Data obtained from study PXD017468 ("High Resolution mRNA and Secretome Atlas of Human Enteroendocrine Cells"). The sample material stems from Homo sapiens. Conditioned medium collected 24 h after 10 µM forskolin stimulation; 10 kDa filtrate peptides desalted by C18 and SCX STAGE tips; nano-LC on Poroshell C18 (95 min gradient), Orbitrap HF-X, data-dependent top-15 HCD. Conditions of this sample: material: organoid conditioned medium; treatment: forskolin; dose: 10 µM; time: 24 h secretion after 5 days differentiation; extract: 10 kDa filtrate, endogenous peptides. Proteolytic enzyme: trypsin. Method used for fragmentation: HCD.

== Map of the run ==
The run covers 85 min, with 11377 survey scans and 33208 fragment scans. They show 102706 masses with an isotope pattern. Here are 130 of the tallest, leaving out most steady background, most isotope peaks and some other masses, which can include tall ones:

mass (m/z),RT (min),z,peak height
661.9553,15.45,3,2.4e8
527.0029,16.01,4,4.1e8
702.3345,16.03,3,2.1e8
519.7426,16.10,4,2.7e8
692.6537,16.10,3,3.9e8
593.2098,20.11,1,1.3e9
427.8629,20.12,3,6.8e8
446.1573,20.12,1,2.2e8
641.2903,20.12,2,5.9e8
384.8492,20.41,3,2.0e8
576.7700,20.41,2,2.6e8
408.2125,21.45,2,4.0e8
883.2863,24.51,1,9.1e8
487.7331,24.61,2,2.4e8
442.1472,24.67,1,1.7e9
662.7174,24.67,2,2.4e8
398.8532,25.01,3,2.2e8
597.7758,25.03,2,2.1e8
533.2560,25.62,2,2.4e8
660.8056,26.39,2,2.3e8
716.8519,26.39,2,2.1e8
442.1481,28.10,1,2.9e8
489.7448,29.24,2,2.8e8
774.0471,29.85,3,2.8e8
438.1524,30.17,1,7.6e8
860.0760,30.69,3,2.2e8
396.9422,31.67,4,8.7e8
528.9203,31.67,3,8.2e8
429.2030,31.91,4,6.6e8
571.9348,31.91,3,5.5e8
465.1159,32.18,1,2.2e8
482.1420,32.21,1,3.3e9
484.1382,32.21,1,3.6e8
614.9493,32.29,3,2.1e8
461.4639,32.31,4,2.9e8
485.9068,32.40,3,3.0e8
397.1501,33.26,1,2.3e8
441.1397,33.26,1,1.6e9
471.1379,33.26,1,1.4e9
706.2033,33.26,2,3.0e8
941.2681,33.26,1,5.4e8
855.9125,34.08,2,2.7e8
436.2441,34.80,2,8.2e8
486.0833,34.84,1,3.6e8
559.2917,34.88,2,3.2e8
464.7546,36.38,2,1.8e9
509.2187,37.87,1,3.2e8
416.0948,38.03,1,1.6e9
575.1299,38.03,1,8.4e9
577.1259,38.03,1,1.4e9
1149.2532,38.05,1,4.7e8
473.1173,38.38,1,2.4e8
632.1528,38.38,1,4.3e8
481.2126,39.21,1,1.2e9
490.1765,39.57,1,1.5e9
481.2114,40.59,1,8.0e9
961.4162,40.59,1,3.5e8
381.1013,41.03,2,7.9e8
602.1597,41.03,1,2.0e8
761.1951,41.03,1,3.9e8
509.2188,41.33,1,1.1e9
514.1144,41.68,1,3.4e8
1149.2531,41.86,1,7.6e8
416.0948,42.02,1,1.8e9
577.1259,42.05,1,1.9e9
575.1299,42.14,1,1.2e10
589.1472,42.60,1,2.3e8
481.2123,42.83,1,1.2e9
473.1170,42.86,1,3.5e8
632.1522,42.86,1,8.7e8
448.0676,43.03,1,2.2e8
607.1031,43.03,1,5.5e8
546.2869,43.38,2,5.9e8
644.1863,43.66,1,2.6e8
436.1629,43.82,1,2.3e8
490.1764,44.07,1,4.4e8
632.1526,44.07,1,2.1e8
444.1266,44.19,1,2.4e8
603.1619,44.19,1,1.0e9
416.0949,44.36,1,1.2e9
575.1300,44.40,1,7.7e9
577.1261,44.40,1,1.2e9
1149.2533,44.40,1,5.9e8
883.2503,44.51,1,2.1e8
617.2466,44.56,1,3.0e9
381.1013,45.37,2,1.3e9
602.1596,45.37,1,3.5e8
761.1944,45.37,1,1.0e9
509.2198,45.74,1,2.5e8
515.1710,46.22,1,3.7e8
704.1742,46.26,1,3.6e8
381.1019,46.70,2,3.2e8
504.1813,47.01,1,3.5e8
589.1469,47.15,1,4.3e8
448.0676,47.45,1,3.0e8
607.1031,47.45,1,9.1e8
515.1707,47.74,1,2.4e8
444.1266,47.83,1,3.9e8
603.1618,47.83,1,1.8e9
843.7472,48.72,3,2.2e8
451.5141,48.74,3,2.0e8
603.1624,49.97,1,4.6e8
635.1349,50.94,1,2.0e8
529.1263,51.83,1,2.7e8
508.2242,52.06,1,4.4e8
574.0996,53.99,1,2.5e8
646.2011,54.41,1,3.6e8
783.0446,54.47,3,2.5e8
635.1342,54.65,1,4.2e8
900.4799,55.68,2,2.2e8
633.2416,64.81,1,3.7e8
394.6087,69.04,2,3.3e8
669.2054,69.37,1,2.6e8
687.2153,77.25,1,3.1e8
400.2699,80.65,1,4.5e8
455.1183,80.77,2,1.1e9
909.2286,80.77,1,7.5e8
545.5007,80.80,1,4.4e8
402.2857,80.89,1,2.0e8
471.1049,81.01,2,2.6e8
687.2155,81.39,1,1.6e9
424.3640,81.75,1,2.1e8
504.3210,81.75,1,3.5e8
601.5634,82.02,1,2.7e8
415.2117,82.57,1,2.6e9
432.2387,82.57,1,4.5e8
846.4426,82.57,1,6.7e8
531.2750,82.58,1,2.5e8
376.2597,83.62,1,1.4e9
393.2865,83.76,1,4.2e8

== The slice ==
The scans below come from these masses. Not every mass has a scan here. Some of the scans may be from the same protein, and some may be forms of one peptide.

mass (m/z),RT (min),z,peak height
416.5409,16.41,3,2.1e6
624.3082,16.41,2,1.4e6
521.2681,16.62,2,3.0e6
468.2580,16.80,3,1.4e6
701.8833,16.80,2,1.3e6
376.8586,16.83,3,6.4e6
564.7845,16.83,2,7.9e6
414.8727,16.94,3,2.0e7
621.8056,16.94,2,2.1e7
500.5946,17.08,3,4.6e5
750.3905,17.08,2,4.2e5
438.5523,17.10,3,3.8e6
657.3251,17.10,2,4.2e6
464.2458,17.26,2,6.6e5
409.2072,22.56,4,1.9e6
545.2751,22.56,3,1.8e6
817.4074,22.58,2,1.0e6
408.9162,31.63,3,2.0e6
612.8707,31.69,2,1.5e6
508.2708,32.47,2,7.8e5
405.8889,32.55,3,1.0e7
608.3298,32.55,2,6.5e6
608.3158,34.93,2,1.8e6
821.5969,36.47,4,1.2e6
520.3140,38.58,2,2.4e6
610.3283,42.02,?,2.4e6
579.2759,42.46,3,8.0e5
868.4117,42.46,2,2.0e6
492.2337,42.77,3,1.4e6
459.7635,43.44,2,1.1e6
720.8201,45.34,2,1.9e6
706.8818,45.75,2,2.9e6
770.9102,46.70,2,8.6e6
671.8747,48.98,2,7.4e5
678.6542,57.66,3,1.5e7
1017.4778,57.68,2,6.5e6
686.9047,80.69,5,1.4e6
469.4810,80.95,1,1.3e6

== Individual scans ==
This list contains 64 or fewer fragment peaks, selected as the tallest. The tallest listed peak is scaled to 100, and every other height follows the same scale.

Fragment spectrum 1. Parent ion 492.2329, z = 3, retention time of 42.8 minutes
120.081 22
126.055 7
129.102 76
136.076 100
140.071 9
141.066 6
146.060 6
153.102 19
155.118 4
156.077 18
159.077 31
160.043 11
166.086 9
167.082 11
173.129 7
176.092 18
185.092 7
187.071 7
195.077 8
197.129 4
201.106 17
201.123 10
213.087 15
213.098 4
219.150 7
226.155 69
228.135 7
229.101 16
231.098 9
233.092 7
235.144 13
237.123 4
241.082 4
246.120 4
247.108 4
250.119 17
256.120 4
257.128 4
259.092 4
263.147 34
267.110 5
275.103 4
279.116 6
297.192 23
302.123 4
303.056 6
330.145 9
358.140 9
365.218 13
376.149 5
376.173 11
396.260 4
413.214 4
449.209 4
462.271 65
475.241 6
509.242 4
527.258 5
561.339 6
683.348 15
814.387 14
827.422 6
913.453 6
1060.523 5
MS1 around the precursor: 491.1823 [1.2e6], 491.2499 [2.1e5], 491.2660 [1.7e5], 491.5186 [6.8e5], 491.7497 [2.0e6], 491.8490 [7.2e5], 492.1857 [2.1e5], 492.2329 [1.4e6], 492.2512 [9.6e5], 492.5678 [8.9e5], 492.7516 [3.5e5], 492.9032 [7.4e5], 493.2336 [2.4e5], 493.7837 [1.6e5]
Top candidate: DAPMFVMGVNHEK, 0.90
Labelled peaks: y1-H2O 129.102, a2 159.077, immonium F 120.081, y6 683.348, y7 814.387, b2 187.071, y8 913.453, y4 527.258, y9 1060.523, y4-H2O 509.242, y3 413.214

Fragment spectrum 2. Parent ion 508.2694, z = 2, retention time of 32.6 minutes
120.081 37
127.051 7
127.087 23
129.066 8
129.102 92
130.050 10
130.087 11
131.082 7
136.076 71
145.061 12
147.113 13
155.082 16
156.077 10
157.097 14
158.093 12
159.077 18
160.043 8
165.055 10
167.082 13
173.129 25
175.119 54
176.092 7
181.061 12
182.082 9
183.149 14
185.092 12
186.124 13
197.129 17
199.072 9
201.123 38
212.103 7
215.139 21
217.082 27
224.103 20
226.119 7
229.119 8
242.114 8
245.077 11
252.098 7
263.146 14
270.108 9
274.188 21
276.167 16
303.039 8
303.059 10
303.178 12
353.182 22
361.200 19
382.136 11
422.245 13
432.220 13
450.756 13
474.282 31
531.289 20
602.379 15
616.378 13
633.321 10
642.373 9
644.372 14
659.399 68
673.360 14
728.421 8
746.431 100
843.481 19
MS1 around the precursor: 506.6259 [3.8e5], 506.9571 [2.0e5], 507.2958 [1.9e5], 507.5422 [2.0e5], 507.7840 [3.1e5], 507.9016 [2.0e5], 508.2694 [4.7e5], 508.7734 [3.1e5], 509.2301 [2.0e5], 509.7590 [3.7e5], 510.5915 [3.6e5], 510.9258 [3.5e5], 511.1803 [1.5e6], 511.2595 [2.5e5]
Top candidate: DGPSGKLWR, 0.99
Labelled peaks: y6 746.431, y5 659.399, y1 175.119, y3 474.282, y7 843.481, y2 361.200, y4 602.379, y8 2+ 450.756, y7 2+ 422.245, y1-NH3 158.093, a2 145.061, y5-NH3 642.373, b3 270.108, a3 242.114, y6-H2O 728.421, b3-H2O 252.098

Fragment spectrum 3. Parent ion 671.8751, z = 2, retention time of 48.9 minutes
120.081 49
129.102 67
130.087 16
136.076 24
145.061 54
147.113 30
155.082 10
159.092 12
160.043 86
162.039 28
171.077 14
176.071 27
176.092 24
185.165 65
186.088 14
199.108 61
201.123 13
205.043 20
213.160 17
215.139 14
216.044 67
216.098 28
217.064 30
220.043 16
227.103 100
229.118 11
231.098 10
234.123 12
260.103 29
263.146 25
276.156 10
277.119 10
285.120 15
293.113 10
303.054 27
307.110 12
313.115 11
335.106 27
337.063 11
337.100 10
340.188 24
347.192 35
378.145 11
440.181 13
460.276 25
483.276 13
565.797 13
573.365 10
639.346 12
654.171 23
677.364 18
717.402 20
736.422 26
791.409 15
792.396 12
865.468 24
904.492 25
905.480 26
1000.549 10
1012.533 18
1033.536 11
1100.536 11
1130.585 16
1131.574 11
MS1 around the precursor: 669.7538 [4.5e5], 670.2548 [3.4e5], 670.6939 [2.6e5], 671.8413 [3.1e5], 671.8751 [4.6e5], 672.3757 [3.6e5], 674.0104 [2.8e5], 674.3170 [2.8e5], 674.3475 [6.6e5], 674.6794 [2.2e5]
Top candidate: VIPELNGKLTGMA, 0.85; alternatively something unlisted, 0.15
Labelled peaks: a2 185.165, y9 904.492, y7 677.364, b2 213.160, y11 1130.585, y8 791.409, y11 2+ 565.797, y10 1033.536

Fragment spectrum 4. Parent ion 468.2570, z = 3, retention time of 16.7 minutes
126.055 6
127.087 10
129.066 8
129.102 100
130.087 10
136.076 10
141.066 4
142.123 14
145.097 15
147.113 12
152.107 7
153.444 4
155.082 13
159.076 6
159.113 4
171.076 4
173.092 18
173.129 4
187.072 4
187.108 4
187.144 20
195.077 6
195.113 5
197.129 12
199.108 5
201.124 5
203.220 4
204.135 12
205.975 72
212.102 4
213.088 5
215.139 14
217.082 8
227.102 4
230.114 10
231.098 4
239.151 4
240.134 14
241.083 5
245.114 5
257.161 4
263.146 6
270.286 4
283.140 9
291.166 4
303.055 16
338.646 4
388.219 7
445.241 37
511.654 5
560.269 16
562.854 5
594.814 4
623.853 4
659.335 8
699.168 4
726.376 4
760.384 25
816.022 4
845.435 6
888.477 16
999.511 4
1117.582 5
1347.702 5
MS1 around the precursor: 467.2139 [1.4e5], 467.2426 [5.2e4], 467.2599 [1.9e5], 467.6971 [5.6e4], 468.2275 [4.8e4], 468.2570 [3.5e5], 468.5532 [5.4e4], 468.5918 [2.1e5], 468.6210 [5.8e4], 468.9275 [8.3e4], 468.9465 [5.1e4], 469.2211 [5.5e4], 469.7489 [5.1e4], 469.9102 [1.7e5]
Top candidate: ITATQKTVDGPSGK, 0.99
Labelled peaks: y1-H2O 129.102, y5 445.241, y8 760.384, a2 187.144, y9 888.477, y6 560.269, b2 215.139, b2-H2O 197.129, y1 147.113, y2 204.135, y1-NH3 130.087, y7 659.335, y4 388.219, y11 1117.582, y12 2+ 594.814, y10-NH3 999.511, y2-NH3 187.108, y3 291.166

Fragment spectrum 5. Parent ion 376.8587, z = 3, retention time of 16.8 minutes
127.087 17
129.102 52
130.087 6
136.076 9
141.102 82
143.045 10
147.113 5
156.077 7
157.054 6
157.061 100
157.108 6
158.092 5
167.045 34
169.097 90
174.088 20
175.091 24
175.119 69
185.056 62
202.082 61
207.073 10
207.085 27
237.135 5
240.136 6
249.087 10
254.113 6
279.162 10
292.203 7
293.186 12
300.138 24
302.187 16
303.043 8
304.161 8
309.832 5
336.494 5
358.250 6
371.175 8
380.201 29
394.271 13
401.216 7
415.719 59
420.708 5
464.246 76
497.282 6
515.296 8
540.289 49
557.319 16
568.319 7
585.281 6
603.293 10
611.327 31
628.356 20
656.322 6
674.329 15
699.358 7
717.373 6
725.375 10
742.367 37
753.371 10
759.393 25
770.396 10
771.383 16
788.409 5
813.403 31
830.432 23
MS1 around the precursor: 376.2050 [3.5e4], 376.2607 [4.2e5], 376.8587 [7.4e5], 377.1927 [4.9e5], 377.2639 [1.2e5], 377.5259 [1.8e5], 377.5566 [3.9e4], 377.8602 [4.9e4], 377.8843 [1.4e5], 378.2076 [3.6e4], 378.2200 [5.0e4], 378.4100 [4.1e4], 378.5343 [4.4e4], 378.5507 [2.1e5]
Top candidate: SNPAMAPRER, 0.99
Labelled peaks: internal PA 169.097, internal PA-CO 141.102, y8 2+ 464.246, y1 175.119, b2-NH3 185.056, b2 202.082, y7 2+ 415.719, y4-NH3 540.289, y6-NH3 742.367, y5-NH3 611.327, y7-NH3 813.403, y6 2+ 380.201, y6 759.393, internal PAM 300.138, y7 830.432, a2 174.088, y5 628.356, y4 557.319, y4 2+ 279.162, y2 304.161, internal PAMA 371.175, y1-H2O 157.108, y1-NH3 158.092, y8 3+ 309.832

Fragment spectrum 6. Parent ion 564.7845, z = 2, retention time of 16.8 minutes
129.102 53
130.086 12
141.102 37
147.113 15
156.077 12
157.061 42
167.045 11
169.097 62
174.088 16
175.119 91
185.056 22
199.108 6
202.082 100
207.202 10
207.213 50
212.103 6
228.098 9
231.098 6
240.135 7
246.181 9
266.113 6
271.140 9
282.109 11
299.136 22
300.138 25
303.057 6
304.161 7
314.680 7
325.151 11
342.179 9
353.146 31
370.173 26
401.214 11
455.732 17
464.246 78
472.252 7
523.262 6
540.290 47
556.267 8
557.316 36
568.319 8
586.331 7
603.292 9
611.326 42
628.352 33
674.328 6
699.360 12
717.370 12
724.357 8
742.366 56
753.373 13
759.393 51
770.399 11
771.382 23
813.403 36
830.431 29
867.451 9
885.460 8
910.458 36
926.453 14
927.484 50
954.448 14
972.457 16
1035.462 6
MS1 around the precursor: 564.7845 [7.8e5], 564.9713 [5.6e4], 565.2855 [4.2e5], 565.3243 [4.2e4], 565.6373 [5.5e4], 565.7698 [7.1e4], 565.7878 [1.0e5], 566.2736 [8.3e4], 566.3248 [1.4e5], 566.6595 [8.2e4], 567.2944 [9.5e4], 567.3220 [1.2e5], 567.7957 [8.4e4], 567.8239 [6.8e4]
Same neutral mass as scan 5, in a different charge state and at about the same time. The peaks in common include that scan's b2, y1, y2, y4, y5, y6, y7 and y8 2+.
Top candidate: SNPAMAPRER, 0.99
Labelled peaks: b2 202.082, y1 175.119, y8 2+ 464.246, internal PA 169.097, y6-NH3 742.366, y6 759.393, y8 927.484, y4-NH3 540.290, y5-NH3 611.326, internal PA-CO 141.102, y8-NH3 910.458, y4 557.316, y7-NH3 813.403, y5 628.352, b4-NH3 353.146, y7 830.431, b4 370.173, internal PAM 300.138, b2-NH3 185.056, b3 299.136, y8-NH3 2+ 455.732, a2 174.088, b9 954.448, a9 926.453, b3-NH3 282.109, a3 271.140, a4 342.179, prec-NH3 2+ 556.267, y2 304.161, y5 2+ 314.680, internal NP 212.103

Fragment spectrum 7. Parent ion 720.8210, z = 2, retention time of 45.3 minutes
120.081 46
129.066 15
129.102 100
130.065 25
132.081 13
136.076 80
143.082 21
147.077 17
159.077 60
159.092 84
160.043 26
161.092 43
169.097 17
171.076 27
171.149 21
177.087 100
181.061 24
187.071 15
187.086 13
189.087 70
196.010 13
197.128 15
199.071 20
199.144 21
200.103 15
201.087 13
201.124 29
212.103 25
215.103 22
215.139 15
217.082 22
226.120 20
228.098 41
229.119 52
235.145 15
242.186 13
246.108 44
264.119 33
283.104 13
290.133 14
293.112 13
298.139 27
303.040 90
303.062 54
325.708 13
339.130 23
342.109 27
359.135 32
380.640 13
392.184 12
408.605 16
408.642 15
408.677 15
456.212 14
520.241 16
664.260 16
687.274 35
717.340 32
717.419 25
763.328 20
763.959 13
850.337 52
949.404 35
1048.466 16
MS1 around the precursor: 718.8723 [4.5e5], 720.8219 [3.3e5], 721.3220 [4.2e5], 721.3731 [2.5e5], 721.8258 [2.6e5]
Top candidate: WGDAGAEYVVESTG, 0.99
Labelled peaks: y2 177.087, immonium W 159.092, immonium Y 136.076, y2-H2O 159.077, b8 850.337, y3-H2O 246.108, b7 687.274, b9 949.404, y3 264.119, b3 359.135, b10 1048.466, internal AGA 200.103, internal EYV 392.184

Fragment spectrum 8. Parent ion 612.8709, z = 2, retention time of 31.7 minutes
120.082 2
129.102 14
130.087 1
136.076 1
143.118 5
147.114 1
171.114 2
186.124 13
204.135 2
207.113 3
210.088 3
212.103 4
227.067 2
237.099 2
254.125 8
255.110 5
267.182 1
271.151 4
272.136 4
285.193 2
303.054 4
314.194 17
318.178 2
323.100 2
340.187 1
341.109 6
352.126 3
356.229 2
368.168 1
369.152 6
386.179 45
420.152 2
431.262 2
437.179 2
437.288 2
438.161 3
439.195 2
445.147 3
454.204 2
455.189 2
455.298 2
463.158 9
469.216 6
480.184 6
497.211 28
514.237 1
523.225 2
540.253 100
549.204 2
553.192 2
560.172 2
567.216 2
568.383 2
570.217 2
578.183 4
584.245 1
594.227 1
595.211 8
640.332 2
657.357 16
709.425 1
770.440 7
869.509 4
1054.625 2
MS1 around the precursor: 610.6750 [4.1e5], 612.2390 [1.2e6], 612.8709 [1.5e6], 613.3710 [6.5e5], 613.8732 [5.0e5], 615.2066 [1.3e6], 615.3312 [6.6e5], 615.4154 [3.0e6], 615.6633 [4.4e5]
Top candidate: AVGKVIPELNGK, 0.90
Labelled peaks: y6 657.357, y1-H2O 129.102, y2-H2O 186.124, y7 770.440, a2 143.118, y8 869.509, b6 568.383, y10 1054.625, b2 171.114, b5 455.298, y4 431.262, y2 204.135, b5-H2O 437.288, y3 318.178, y6-NH3 640.332, b4 356.229, y1 147.114, y1-NH3 130.087

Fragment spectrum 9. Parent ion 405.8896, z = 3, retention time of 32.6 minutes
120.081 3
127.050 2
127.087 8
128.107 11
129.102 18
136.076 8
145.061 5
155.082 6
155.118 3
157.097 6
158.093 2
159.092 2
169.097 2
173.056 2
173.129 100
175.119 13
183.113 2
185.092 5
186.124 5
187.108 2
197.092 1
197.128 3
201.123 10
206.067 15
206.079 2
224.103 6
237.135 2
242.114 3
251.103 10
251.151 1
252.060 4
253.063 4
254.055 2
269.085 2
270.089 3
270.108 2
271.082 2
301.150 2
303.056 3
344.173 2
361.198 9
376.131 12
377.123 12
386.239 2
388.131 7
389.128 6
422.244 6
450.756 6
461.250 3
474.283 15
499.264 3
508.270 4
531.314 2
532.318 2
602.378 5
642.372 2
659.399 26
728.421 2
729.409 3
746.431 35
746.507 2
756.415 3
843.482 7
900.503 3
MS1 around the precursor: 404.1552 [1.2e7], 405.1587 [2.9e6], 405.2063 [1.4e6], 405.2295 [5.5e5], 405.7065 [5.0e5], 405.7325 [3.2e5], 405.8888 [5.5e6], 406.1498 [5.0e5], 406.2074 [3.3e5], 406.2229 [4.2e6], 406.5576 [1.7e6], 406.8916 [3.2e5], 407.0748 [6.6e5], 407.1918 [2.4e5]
Against scan 2, the neutral mass is about 200.12 Da heavier. Recurring here: scan 2's y2, y3, y4, y5, y6, y7, y7 2+ and y8 2+.
Top candidate: TVDGPSGKLWR, 0.99
Labelled peaks: a2 173.129, y6 746.431, y5 659.399, y3 474.283, y1 175.119, b2 201.123, y2 361.198, internal GP-CO 127.087, y7 843.482, y8 2+ 450.756, internal PS-CO 157.097, internal GP 155.082, y7 2+ 422.244, internal GPS-H2O 224.103, internal GK 186.124, y4 602.378, internal SG 145.061, internal PS 185.092, y9 2+ 508.270, y6-NH3 729.409, internal GPS 242.114, y9-H2O 2+ 499.264, y8 900.503, y6-H2O 728.421, immonium W 159.092, y5-NH3 642.372, internal DG 173.056, internal SG-H2O 127.050, y2-NH3 344.173, y1-NH3 158.093, b2-H2O 183.113, internal DGP 270.108, internal SGKL 386.239

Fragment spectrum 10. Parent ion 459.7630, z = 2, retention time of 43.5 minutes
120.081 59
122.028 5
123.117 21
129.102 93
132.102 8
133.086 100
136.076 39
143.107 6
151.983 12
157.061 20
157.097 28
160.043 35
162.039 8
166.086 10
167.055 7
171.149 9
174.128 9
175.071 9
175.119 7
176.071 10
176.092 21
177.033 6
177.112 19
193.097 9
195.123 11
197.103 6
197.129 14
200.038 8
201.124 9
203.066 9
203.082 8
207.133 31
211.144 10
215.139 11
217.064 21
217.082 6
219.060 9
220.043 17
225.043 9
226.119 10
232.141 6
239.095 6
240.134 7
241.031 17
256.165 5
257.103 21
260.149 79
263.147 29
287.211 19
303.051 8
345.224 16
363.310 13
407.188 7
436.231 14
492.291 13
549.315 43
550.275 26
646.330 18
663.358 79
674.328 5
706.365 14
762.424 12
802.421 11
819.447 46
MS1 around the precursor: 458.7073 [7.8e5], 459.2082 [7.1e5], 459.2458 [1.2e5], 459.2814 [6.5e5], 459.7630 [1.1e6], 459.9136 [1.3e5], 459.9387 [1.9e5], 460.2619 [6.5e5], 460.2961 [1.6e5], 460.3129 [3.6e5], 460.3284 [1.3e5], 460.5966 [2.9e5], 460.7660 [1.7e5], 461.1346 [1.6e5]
Top candidate: VGVNGFGRI, 0.99
Labelled peaks: a2 129.102, y6 663.358, immonium F 120.081, y8 819.447, y5 549.315, b2 157.097, y6-NH3 646.330, y3 345.224, y4 492.291, y7 762.424, y8-NH3 802.421, y1 132.102, b3 256.165

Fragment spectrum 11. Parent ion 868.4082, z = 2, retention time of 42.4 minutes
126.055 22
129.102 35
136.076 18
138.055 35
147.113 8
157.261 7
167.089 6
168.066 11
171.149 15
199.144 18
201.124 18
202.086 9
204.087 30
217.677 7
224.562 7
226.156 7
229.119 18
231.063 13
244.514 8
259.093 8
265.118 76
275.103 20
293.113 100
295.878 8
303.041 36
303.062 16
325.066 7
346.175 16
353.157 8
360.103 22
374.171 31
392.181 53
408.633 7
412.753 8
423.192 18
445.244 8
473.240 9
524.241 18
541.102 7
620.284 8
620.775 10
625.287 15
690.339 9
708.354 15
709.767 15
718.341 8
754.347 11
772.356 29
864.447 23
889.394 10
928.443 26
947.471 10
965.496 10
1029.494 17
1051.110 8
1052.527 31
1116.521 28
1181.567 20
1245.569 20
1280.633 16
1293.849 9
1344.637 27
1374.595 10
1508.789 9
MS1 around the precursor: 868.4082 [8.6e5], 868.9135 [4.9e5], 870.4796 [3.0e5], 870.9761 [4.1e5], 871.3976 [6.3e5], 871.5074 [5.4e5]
Top candidate: EYVVESTGVFTTM(ox)EK, 0.99
Labelled peaks: b2 293.113, a2 265.118, b3 392.181, y1-H2O 129.102, y10-CH4SO 1052.527, b3-H2O 374.171, y6 772.356, y10 1116.521, y12 1344.637, y8 928.443, y8-CH4SO 864.447, y11 1245.569, b2-H2O 275.103, y11-CH4SO 1181.567, internal VE 229.119, y4 524.241, immonium Y 136.076, internal VE-CO 201.124, internal VV 199.144, y3 423.192, y9 1029.494, y12-CH4SO 1280.633, y6-CH4SO 708.354, internal VV-CO 171.149, y5 625.287, y6-H2O 754.347, y9-CH4SO 965.496, b4-H2O 473.240, y1 147.113

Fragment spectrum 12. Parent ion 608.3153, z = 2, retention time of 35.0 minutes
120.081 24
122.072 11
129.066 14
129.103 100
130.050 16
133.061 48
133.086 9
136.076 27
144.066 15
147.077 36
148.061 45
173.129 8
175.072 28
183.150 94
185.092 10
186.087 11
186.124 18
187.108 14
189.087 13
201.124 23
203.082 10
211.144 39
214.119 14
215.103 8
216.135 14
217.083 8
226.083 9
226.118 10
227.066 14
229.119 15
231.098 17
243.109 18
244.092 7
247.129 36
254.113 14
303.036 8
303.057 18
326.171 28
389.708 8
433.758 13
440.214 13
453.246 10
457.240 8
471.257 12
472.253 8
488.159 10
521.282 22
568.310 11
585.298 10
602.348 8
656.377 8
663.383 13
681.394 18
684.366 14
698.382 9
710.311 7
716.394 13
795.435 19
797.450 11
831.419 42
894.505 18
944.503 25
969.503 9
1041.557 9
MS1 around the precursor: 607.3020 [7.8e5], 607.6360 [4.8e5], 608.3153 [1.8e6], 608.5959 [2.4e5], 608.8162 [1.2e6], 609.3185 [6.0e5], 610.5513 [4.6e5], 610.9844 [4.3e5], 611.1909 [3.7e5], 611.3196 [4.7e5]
Top candidate: SSPLDNKLNVE, 0.99
Labelled peaks: y1 148.061, y7 831.419, a2 147.077, y2 247.129, internal PLD 326.171, b2 175.072, y8 944.503, y9 2+ 521.282, internal PLDNKL 681.394, y1-H2O 130.050, y2-H2O 229.119, b3-H2O 254.113, y6 716.394, internal PLDN 440.214, internal LDNK 471.257, internal PLDNK 568.310, y6-H2O 698.382, b9 969.503, y9 1041.557, y5 602.348

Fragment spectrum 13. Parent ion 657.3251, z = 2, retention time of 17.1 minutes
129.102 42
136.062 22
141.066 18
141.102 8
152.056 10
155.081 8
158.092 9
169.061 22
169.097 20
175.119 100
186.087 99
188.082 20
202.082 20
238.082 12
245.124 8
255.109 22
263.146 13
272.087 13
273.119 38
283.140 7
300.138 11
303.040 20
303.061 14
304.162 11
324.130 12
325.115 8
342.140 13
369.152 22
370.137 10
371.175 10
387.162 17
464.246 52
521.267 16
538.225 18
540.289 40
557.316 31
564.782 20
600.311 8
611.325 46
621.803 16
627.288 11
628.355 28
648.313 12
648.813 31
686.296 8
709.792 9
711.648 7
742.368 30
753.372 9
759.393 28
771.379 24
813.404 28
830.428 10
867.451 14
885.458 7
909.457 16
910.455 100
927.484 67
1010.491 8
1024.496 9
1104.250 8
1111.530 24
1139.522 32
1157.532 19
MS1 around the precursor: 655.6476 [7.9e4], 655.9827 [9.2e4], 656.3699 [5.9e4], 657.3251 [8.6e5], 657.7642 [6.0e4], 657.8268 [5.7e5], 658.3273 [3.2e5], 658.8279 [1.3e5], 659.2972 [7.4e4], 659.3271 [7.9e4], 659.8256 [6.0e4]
Compared with scan 6, this peptide measures about 185.08 Da heavier. Shared peaks include that scan's y1, y2, y4, y5, y6, y7, y8 and y8 2+. Shifted by that mass: that scan's b2 to 387.162 (b4 here), b9 to 1139.522 (b11 here).
Top candidate: ANSNPAMAPRER, 0.99
Labelled peaks: y1 175.119, y8-NH3 910.455, b2 186.087, y8 927.484, y8 2+ 464.246, y5-NH3 611.325, y4-NH3 540.289, b3 273.119, b11 1139.522, y4 557.316, prec-NH3 2+ 648.813, y6-NH3 742.368, y5 628.355, y6 759.393, y7-NH3 813.404, y10-NH3 1111.530, b4-H2O 369.152, b3-H2O 255.109, b2-NH3 169.061, internal NS 202.082, internal PA 169.097, y10 2+ 564.782, b6-NH3 538.225, b4 387.162, y9 2+ 521.267, y11 2+ 621.803, prec-H2O 2+ 648.313, internal PAM 300.138, y2 304.162, y7 830.428, b4-NH3 370.137, internal PAMA 371.175, y9-NH3 1024.496, a2 158.092, a3 245.124, internal PA-CO 141.102, b10 1010.491, b7 686.296, internal NPA 283.140

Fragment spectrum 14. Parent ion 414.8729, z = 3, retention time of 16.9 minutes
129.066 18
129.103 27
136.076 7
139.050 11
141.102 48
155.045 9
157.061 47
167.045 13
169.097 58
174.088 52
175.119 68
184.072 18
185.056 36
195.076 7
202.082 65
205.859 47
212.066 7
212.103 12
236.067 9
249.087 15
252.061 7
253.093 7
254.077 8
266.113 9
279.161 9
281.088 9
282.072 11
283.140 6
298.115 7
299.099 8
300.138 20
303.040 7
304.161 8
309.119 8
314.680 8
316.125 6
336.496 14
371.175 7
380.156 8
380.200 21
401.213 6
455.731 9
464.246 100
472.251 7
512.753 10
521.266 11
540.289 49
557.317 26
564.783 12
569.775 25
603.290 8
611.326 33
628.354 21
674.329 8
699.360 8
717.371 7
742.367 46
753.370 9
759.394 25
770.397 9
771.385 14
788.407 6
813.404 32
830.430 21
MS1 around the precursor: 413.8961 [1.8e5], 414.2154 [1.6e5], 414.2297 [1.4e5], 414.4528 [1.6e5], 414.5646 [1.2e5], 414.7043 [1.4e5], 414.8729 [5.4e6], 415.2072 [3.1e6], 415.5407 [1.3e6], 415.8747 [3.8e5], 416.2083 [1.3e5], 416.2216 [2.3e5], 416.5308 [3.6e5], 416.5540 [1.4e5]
Compared with scan 13, this peptide measures about 71.04 Da lighter. Shared peaks include scan 13's y2, y4, y5, y6, y7, y8 2+, y9 2+ and y10 2+. Moved by the same mass: scan 13's b3 to 202.082 (b2 here), b4 to 316.125 (b3 here).
Top candidate: NSNPAMAPRER, 0.99
Labelled peaks: y8 2+ 464.246, y1 175.119, b2 202.082, internal PA 169.097, a2 174.088, y4-NH3 540.289, internal PA-CO 141.102, y6-NH3 742.367, b2-NH3 185.056, y5-NH3 611.326, y7-NH3 813.404, y4 557.317, y6 759.394, y6 2+ 380.200, y7 830.430, y5 628.354, internal PAM 300.138, b2-H2O 184.072, y10 2+ 564.783, internal NP 212.103, y9 2+ 521.266, y9-NH3 2+ 512.753, y8-NH3 2+ 455.731, y4 2+ 279.161, b3-NH3 299.099, y2 304.161, y5 2+ 314.680, internal PAMA 371.175, b3-H2O 298.115, internal NPA 283.140, b3 316.125

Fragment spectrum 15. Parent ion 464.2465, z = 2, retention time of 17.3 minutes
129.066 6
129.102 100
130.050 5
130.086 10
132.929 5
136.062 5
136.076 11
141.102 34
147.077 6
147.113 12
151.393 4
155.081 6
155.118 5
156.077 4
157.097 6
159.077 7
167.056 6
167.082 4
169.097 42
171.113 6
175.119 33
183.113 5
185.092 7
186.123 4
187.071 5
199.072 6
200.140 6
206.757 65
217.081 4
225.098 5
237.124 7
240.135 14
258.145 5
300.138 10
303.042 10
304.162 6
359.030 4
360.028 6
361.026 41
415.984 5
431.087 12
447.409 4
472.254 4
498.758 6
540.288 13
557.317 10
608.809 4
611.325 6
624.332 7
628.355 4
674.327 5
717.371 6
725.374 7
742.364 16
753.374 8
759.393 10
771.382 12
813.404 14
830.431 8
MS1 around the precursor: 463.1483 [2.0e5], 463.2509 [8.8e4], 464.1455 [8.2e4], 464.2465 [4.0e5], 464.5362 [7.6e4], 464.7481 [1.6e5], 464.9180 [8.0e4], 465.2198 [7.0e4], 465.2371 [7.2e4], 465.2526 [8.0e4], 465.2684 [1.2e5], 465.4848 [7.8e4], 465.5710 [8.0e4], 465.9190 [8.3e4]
Compared with scan 5, the neutral mass is about 201.08 Da lighter. Recurring here: scan 5's y1, y2, y4, y5, y6 and y7.
Top candidate: PAMAPRER, 0.99
Labelled peaks: b2 169.097, a2 141.102, y1 175.119, y6-NH3 742.364, y7-NH3 813.404, y4-NH3 540.288, b3 300.138, y6 759.393, y4 557.317, y7 830.431, b7 753.374, b6 624.332, a7 725.374, y5-NH3 611.325, y2 304.162, y5 628.355

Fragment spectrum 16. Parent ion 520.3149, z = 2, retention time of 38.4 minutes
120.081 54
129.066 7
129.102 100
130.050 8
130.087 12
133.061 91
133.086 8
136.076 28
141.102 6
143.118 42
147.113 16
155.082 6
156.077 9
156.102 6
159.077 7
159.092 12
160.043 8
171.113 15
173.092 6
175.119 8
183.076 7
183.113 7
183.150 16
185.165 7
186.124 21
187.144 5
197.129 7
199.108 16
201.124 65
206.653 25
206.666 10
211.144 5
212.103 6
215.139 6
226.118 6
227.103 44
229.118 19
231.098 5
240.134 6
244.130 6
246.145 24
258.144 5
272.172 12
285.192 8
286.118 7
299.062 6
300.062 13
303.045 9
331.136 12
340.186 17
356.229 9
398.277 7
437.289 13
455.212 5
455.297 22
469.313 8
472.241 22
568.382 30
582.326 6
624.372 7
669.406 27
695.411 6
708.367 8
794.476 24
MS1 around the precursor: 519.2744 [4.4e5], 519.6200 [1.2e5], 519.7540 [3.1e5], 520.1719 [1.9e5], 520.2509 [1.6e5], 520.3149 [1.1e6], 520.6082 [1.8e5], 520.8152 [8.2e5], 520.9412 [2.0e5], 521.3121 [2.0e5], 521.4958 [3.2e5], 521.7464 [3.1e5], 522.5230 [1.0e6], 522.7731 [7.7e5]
Against scan 8, this peptide measures about 185.11 Da lighter. Shared peaks include that scan's b2, b4, b5 and b6. Moved by the same mass: scan 8's y3 to 133.061 (y1 here), y4 to 246.145 (y2 here), y6 to 472.241 (y4 here).
Top candidate: AVGKVIPELN, 0.99
Labelled peaks: y1 133.061, a2 143.118, b6 568.382, b8 794.476, y2 246.145, y4 472.241, b5 455.297, y2-NH3 229.118, internal IPE 340.186, b2 171.113, b5-H2O 437.289, b4 356.229, internal VGK 285.192, internal GKVI 398.277, y4-NH3 455.212

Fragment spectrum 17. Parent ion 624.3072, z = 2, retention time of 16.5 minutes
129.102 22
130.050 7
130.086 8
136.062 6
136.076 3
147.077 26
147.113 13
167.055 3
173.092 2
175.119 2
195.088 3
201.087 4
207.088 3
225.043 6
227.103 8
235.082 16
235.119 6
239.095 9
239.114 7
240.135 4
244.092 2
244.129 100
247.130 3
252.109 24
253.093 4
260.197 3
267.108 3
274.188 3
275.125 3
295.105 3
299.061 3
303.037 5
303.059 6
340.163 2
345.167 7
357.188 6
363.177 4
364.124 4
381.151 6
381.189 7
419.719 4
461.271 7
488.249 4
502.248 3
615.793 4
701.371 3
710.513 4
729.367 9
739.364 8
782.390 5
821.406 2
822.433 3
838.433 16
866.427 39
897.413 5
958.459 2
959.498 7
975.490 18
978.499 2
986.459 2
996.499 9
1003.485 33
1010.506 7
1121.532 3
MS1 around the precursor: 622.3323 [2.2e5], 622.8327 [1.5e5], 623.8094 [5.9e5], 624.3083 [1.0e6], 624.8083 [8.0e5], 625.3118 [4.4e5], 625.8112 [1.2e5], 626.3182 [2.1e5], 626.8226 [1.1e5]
Top candidate: NHEKYDNSLK, 0.99
Labelled peaks: b2 252.109, y1-H2O 129.102, b2-NH3 235.082, y1 147.113, y8 996.499, y1-NH3 130.086, y6 739.364, y4 461.271, b3 381.151, b3-NH3 364.124, prec-NH3 2+ 615.793, immonium Y 136.076, y2 260.197, y8-H2O 978.499

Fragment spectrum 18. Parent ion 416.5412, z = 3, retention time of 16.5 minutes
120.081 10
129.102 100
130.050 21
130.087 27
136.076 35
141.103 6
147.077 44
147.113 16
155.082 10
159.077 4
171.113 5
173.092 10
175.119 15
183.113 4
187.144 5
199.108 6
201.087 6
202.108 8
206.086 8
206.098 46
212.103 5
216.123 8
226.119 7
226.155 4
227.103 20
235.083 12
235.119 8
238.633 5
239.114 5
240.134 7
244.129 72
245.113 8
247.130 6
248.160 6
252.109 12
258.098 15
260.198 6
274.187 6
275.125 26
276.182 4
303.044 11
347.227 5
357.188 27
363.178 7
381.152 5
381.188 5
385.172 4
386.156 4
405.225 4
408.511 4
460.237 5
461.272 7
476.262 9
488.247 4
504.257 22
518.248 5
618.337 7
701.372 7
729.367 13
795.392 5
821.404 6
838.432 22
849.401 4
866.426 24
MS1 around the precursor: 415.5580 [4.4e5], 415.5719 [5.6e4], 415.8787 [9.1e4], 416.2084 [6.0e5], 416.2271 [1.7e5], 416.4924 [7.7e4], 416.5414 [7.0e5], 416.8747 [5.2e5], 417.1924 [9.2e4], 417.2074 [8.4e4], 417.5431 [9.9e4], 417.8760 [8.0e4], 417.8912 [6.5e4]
Same neutral mass as scan 17, at another charge and at about the same time. Shared peaks include scan 17's b2, b3, y1, y2 and y4.
Top candidate: NHEKYDNSLK, 0.90
Labelled peaks: y1-H2O 129.102, immonium Y 136.076, y1-NH3 130.087, y1 147.113, b2-NH3 235.083, b2 252.109, y4 461.272, y2 260.198, y3 347.227, b3 381.152

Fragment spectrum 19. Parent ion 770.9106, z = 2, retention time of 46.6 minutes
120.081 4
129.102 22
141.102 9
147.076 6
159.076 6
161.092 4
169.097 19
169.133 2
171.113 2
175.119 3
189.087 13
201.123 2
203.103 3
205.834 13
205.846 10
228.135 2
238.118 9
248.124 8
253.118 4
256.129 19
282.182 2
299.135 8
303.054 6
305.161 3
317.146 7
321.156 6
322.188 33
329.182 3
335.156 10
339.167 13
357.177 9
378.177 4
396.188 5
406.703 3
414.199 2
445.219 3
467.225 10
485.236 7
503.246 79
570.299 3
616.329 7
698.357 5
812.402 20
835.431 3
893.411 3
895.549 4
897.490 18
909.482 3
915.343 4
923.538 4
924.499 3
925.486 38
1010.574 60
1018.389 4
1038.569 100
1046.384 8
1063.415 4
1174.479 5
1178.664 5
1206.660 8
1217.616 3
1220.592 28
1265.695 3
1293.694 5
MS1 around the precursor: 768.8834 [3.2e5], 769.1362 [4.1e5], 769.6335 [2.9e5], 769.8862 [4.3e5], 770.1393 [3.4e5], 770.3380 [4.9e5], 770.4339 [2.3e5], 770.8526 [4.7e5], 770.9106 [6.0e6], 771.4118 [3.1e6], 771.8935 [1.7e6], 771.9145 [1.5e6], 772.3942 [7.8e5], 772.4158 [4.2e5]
Top candidate: DGRGALQNIIPASTGA, 0.99
Labelled peaks: b10 1038.569, y6 503.246, a10 1010.574, b9 925.486, b8 812.402, internal PA 169.097, internal PAS 256.129, a9 897.490, internal ST 189.087, y4 335.156, internal PAS-H2O 238.118, internal PAST 357.177, internal PA-CO 141.102, b12 1206.660, y3 248.124, y6-H2O 485.236, y4-H2O 317.146, y7 616.329, internal AS 159.076, y2 147.076, b13 1293.694, a12 1178.664, b7 698.357, internal ST-CO 161.092, b6 570.299, b8 2+ 406.703, a13 1265.695, internal PASTG 414.199, internal NI 228.135, internal IPA 282.182

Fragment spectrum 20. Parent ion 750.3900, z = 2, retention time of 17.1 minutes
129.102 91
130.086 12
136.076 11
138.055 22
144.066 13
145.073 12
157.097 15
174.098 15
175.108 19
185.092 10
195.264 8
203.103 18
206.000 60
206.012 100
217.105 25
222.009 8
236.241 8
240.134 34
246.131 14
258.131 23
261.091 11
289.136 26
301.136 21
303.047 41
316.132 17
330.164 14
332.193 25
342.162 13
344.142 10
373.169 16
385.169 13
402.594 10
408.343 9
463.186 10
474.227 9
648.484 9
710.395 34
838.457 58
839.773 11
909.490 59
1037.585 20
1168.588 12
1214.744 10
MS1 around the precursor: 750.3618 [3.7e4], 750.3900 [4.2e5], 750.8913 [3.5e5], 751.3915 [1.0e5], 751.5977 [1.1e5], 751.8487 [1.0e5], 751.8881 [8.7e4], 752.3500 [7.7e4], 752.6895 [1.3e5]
Top candidate: TTMEKAGAHLQGGAK, 0.90
Labelled peaks: y1-H2O 129.102, y10 909.490, y9 838.457, y7 710.395, y4 332.193, y11 1037.585, a2 175.108, b2 203.103, b3-H2O 316.132, b11 1168.588, y1-NH3 130.086, b2-H2O 185.092, b4 463.186

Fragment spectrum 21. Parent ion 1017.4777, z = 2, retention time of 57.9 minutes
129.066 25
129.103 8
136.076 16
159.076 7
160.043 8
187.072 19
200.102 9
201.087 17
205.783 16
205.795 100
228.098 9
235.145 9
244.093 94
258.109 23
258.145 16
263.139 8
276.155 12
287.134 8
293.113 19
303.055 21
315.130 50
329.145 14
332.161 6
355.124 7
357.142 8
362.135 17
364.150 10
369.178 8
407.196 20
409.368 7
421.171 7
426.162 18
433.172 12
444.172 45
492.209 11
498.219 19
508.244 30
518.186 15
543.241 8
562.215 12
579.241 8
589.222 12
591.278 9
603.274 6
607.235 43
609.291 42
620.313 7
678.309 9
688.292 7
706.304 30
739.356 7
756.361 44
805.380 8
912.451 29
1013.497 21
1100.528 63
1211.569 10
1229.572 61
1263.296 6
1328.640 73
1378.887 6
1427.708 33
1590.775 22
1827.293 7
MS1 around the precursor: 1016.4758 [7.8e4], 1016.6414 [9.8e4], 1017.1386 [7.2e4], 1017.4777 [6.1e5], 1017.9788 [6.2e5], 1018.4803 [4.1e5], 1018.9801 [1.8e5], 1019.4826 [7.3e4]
Top candidate: DAGAEYVVESTGVFTTMEK, 0.99
Labelled peaks: b3 244.093, y12 1328.640, y10 1100.528, y11 1229.572, b4 315.130, b5 444.172, y6 756.361, b6 607.235, y5 609.291, y13 1427.708, b7 706.304, y4 508.244, y8 912.451, internal AG 129.066, internal GAE 258.109, y14 1590.775, y9 1013.497, y3 407.196, internal EY 293.113, b2 187.072, b5-H2O 426.162, internal TME 362.135, internal AE 201.087, immonium Y 136.076, y2-H2O 258.145, internal AGAE 329.145, y2 276.155, b6-H2O 589.222, internal AEY 364.150, y11-H2O 1211.569, a7 678.309, internal AGA 200.102, y5-H2O 591.278, internal YV-CO 235.145, y1-H2O 129.103, a4 287.134, b8 805.380, internal YV 263.139, a6 579.241, a2 159.076, internal GAEY 421.171, b7-H2O 688.292

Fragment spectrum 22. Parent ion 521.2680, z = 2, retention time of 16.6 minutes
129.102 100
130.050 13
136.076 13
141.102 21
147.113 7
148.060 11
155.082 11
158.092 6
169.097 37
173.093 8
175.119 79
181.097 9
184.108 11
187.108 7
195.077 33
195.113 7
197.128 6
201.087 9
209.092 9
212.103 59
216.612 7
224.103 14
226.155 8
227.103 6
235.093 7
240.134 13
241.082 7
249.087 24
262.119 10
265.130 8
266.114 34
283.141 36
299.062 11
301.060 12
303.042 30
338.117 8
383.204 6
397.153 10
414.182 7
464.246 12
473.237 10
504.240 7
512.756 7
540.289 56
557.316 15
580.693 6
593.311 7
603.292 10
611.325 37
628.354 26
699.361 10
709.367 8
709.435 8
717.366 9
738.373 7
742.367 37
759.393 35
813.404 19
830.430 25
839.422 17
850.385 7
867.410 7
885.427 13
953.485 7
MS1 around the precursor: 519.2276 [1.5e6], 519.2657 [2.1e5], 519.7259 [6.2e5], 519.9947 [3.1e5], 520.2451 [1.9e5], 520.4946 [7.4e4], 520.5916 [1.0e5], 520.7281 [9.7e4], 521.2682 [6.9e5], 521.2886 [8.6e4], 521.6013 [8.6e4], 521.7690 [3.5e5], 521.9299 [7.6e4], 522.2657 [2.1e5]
Compared with scan 5, this peptide measures about 87.03 Da lighter. Recurring here: scan 5's y1, y4, y5, y6, y7 and y8 2+.
Top candidate: NPAMAPRER, 0.99
Labelled peaks: y1 175.119, b2 212.103, y4-NH3 540.289, y6-NH3 742.367, y5-NH3 611.325, internal PA 169.097, b3 283.141, y6 759.393, b3-NH3 266.114, b2-NH3 195.077, y5 628.354, y7 830.430, internal PA-CO 141.102, y7-NH3 813.404, a8 839.422, y4 557.316, y8 2+ 464.246, a2 184.108, b4-NH3 397.153, b3-H2O 265.130, b8 867.410, prec-NH3 2+ 512.756, b7 738.373, b8-NH3 850.385, b4 414.182, internal PRE 383.204, y1-NH3 158.092

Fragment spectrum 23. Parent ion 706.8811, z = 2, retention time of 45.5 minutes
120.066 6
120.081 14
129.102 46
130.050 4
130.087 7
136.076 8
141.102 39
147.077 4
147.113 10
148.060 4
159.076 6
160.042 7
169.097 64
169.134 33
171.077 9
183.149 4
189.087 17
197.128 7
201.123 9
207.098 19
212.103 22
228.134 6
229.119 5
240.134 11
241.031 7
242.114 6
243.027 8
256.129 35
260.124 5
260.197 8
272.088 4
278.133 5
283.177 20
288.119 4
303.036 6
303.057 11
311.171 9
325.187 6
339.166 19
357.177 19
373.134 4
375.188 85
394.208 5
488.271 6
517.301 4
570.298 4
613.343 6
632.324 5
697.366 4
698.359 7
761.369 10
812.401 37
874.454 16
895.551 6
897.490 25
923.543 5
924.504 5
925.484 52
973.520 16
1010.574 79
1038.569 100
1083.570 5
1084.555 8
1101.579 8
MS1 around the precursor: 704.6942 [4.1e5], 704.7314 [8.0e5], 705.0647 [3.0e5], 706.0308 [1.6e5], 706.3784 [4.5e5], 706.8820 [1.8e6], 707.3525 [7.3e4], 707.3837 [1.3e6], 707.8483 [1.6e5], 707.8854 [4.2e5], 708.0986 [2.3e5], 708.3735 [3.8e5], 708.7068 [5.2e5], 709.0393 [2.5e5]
Relative to scan 19, this peptide measures about 128.06 Da lighter. The peaks in common include scan 19's b6, b7, b8, b9 and b10. Shifted by that mass: that scan's y3 to 120.066 (y1 here), y4 to 207.098 (y2 here), y6 to 375.188 (y4 here), y7 to 488.271 (y5 here).
Top candidate: DGRGALQNIIPAST, 0.99
Labelled peaks: b10 1038.569, y4 375.188, a10 1010.574, b9 925.484, b8 812.401, internal PAS 256.129, a9 897.490, y2 207.098, y4-H2O 357.177, y2-H2O 189.087, b7 698.359, y5 488.271, y1 120.066, y3 278.133, y3-H2O 260.124, b6 570.298

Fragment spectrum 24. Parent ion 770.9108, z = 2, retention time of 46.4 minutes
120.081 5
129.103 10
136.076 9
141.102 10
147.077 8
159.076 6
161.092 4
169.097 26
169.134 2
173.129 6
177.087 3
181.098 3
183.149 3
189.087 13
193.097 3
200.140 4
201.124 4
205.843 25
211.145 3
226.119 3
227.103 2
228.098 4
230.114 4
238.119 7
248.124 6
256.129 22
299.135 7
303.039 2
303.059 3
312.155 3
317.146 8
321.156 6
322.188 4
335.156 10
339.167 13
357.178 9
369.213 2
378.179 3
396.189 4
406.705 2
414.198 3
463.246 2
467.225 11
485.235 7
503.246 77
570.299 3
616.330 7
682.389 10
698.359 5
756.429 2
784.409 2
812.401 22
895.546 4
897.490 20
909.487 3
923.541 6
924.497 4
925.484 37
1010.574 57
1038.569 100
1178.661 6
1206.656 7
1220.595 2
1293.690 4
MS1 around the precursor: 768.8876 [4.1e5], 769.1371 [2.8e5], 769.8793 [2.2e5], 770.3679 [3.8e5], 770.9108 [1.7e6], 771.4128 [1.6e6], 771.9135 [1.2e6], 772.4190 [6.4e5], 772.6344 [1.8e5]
The same precursor as scan 19 and at about the same time. Shared peaks include that scan's b10, b12, b13, y2, y3, y4, y6 and y7.
Top candidate: DGRGALQNIIPASTGA, 0.99
Labelled peaks: b10 1038.569, y6 503.246, a10 1010.574, b9 925.484, internal PA 169.097, internal PAS 256.129, b8 812.401, a9 897.490, internal ST 189.087, internal PA-CO 141.102, y4 335.156, internal PAST 357.178, y4-H2O 317.146, y2 147.077, b12 1206.656, internal PAS-H2O 238.119, y7 616.330, y6-H2O 485.235, internal AS 159.076, y3 248.124, a12 1178.661, b7 698.359, b13 1293.690, internal ST-CO 161.092, y3-H2O 230.114, internal PASTG 414.198, b6 570.299, internal IP-CO 183.149, internal IP 211.145, a8 784.409, b8 2+ 406.705, internal IPAS 369.213, b9 2+ 463.246

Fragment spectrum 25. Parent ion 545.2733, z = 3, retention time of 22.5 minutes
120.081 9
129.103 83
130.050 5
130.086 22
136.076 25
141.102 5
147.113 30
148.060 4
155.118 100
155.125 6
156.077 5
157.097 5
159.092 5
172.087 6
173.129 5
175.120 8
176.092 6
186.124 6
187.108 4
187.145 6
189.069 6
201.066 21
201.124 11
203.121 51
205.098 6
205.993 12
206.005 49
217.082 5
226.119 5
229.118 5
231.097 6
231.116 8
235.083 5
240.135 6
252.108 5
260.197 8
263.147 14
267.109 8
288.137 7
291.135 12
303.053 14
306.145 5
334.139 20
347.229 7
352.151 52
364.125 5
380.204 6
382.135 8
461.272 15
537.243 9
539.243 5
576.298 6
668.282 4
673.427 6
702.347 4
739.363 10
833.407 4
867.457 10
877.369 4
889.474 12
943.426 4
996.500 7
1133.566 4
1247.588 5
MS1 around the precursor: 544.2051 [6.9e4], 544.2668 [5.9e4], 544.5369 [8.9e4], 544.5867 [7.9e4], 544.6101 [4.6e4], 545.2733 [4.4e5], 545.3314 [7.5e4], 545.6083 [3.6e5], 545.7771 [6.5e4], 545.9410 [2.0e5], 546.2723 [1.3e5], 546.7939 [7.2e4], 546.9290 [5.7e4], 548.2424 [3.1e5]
Compared with scan 18, this peptide measures about 386.20 Da heavier. The peaks in common include that scan's y1, y2, y3 and y4.
Top candidate: VMGVNHEKYDNSLK, 0.99
Labelled peaks: y1-H2O 129.103, a2 203.121, y1 147.113, immonium Y 136.076, y1-NH3 130.086, y4 461.272, y6 739.363, y7 867.457, y2 260.197, b2 231.116, b3 288.137, y8 996.500, y3 347.229, y5 576.298, y12 2+ 702.347, y9 1133.566

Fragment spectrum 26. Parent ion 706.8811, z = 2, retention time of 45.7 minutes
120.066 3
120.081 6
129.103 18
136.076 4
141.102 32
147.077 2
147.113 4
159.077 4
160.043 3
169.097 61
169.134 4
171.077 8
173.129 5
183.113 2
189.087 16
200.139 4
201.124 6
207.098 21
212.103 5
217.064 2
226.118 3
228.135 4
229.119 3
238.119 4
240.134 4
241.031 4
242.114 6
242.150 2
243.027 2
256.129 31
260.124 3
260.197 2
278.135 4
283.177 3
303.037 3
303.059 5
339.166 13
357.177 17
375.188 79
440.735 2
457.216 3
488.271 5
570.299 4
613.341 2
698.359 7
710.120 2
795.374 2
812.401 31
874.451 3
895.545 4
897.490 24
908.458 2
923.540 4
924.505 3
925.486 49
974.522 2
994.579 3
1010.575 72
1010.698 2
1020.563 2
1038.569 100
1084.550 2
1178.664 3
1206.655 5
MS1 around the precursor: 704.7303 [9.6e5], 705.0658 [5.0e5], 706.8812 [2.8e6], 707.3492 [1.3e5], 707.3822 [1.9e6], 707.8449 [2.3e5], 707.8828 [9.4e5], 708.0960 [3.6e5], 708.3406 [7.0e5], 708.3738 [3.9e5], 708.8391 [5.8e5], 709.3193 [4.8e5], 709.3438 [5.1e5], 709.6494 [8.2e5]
The same precursor as scan 23 and at about the same time. Recurring here: that scan's b8, b9, b10, y1, y2, y3, y4 and y5.
Top candidate: DGRGALQNIIPAST, 0.99
Labelled peaks: b10 1038.569, y4 375.188, a10 1010.575, internal PA 169.097, b9 925.486, internal PA-CO 141.102, b8 812.401, internal PAS 256.129, a9 897.490, y2 207.098, y4-H2O 357.177, y2-H2O 189.087, b7 698.359, y5 488.271, b12 1206.655, internal NI-CO 200.139, b6 570.299, internal PAS-H2O 238.119, internal AS 159.077, y3 278.135, internal NI 228.135, y1 120.066, y3-H2O 260.124, a12 1178.664, b5 457.216, internal LQ 242.150, b9-NH3 908.458, b10-H2O 1020.563, b8-NH3 795.374

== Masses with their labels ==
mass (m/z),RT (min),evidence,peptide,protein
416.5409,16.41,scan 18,NHEKYDNSLK,GAPDH
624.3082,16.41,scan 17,NHEKYDNSLK,GAPDH
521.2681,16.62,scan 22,NPAMAPRER,SST
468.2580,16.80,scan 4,ITATQKTVDGPSGK,GAPDH
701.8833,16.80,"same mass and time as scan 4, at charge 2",ITATQKTVDGPSGK,GAPDH
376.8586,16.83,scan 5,SNPAMAPRER,SST
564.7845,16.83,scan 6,SNPAMAPRER,SST
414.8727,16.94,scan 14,NSNPAMAPRER,SST
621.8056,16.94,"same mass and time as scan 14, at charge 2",NSNPAMAPRER,SST
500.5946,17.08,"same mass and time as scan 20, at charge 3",TTMEKAGAHLQGGAK,GAPDH
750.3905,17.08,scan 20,TTMEKAGAHLQGGAK,GAPDH
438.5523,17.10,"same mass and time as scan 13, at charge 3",ANSNPAMAPRER,SST
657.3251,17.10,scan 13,ANSNPAMAPRER,SST
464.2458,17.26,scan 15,PAMAPRER,SST
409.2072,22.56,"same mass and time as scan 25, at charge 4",VMGVNHEKYDNSLK,GAPDH
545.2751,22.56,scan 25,VMGVNHEKYDNSLK,GAPDH
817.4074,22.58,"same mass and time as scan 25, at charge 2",VMGVNHEKYDNSLK,GAPDH
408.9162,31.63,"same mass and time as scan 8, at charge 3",AVGKVIPELNGK,GAPDH
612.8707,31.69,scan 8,AVGKVIPELNGK,GAPDH
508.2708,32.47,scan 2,DGPSGKLWR,GAPDH
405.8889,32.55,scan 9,TVDGPSGKLWR,GAPDH
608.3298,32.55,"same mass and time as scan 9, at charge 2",TVDGPSGKLWR,GAPDH
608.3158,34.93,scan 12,SSPLDNKLNVE,SCG3
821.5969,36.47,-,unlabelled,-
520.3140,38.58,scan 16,AVGKVIPELN,GAPDH
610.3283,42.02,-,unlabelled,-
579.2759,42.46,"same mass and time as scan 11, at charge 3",EYVVESTGVFTTM(ox)EK,GAPDH
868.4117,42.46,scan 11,EYVVESTGVFTTM(ox)EK,GAPDH
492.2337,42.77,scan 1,DAPMFVMGVNHEK,GAPDH
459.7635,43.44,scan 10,VGVNGFGRI,GAPDH
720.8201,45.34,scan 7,WGDAGAEYVVESTG,GAPDH
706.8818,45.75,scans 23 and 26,DGRGALQNIIPAST,GAPDH
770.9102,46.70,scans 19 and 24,DGRGALQNIIPASTGA,GAPDH
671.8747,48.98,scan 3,VIPELNGKLTGMA,GAPDH
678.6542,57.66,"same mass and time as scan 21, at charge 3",DAGAEYVVESTGVFTTMEK,GAPDH
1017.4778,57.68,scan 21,DAGAEYVVESTGVFTTMEK,GAPDH
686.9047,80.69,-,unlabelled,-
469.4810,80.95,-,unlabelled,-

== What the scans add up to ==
- Scans 1, 2, 3, 4, 7, 8, 9, 10, 11, 16, 17, 18, 19, 20, 21, 23, 24, 25 and 26: 16 peptides of Glyceraldehyde-3-phosphate dehydrogenase (GAPDH, P04406). These scans cover residues 6-14, 87-117, 127-145, 181-213 and 216-232 of its 335 residues.
- Scans 5, 6, 13, 14, 15 and 22: 5 peptides of Somatostatin (SST, P61278). These scans cover residues 90-101 of its 116 residues.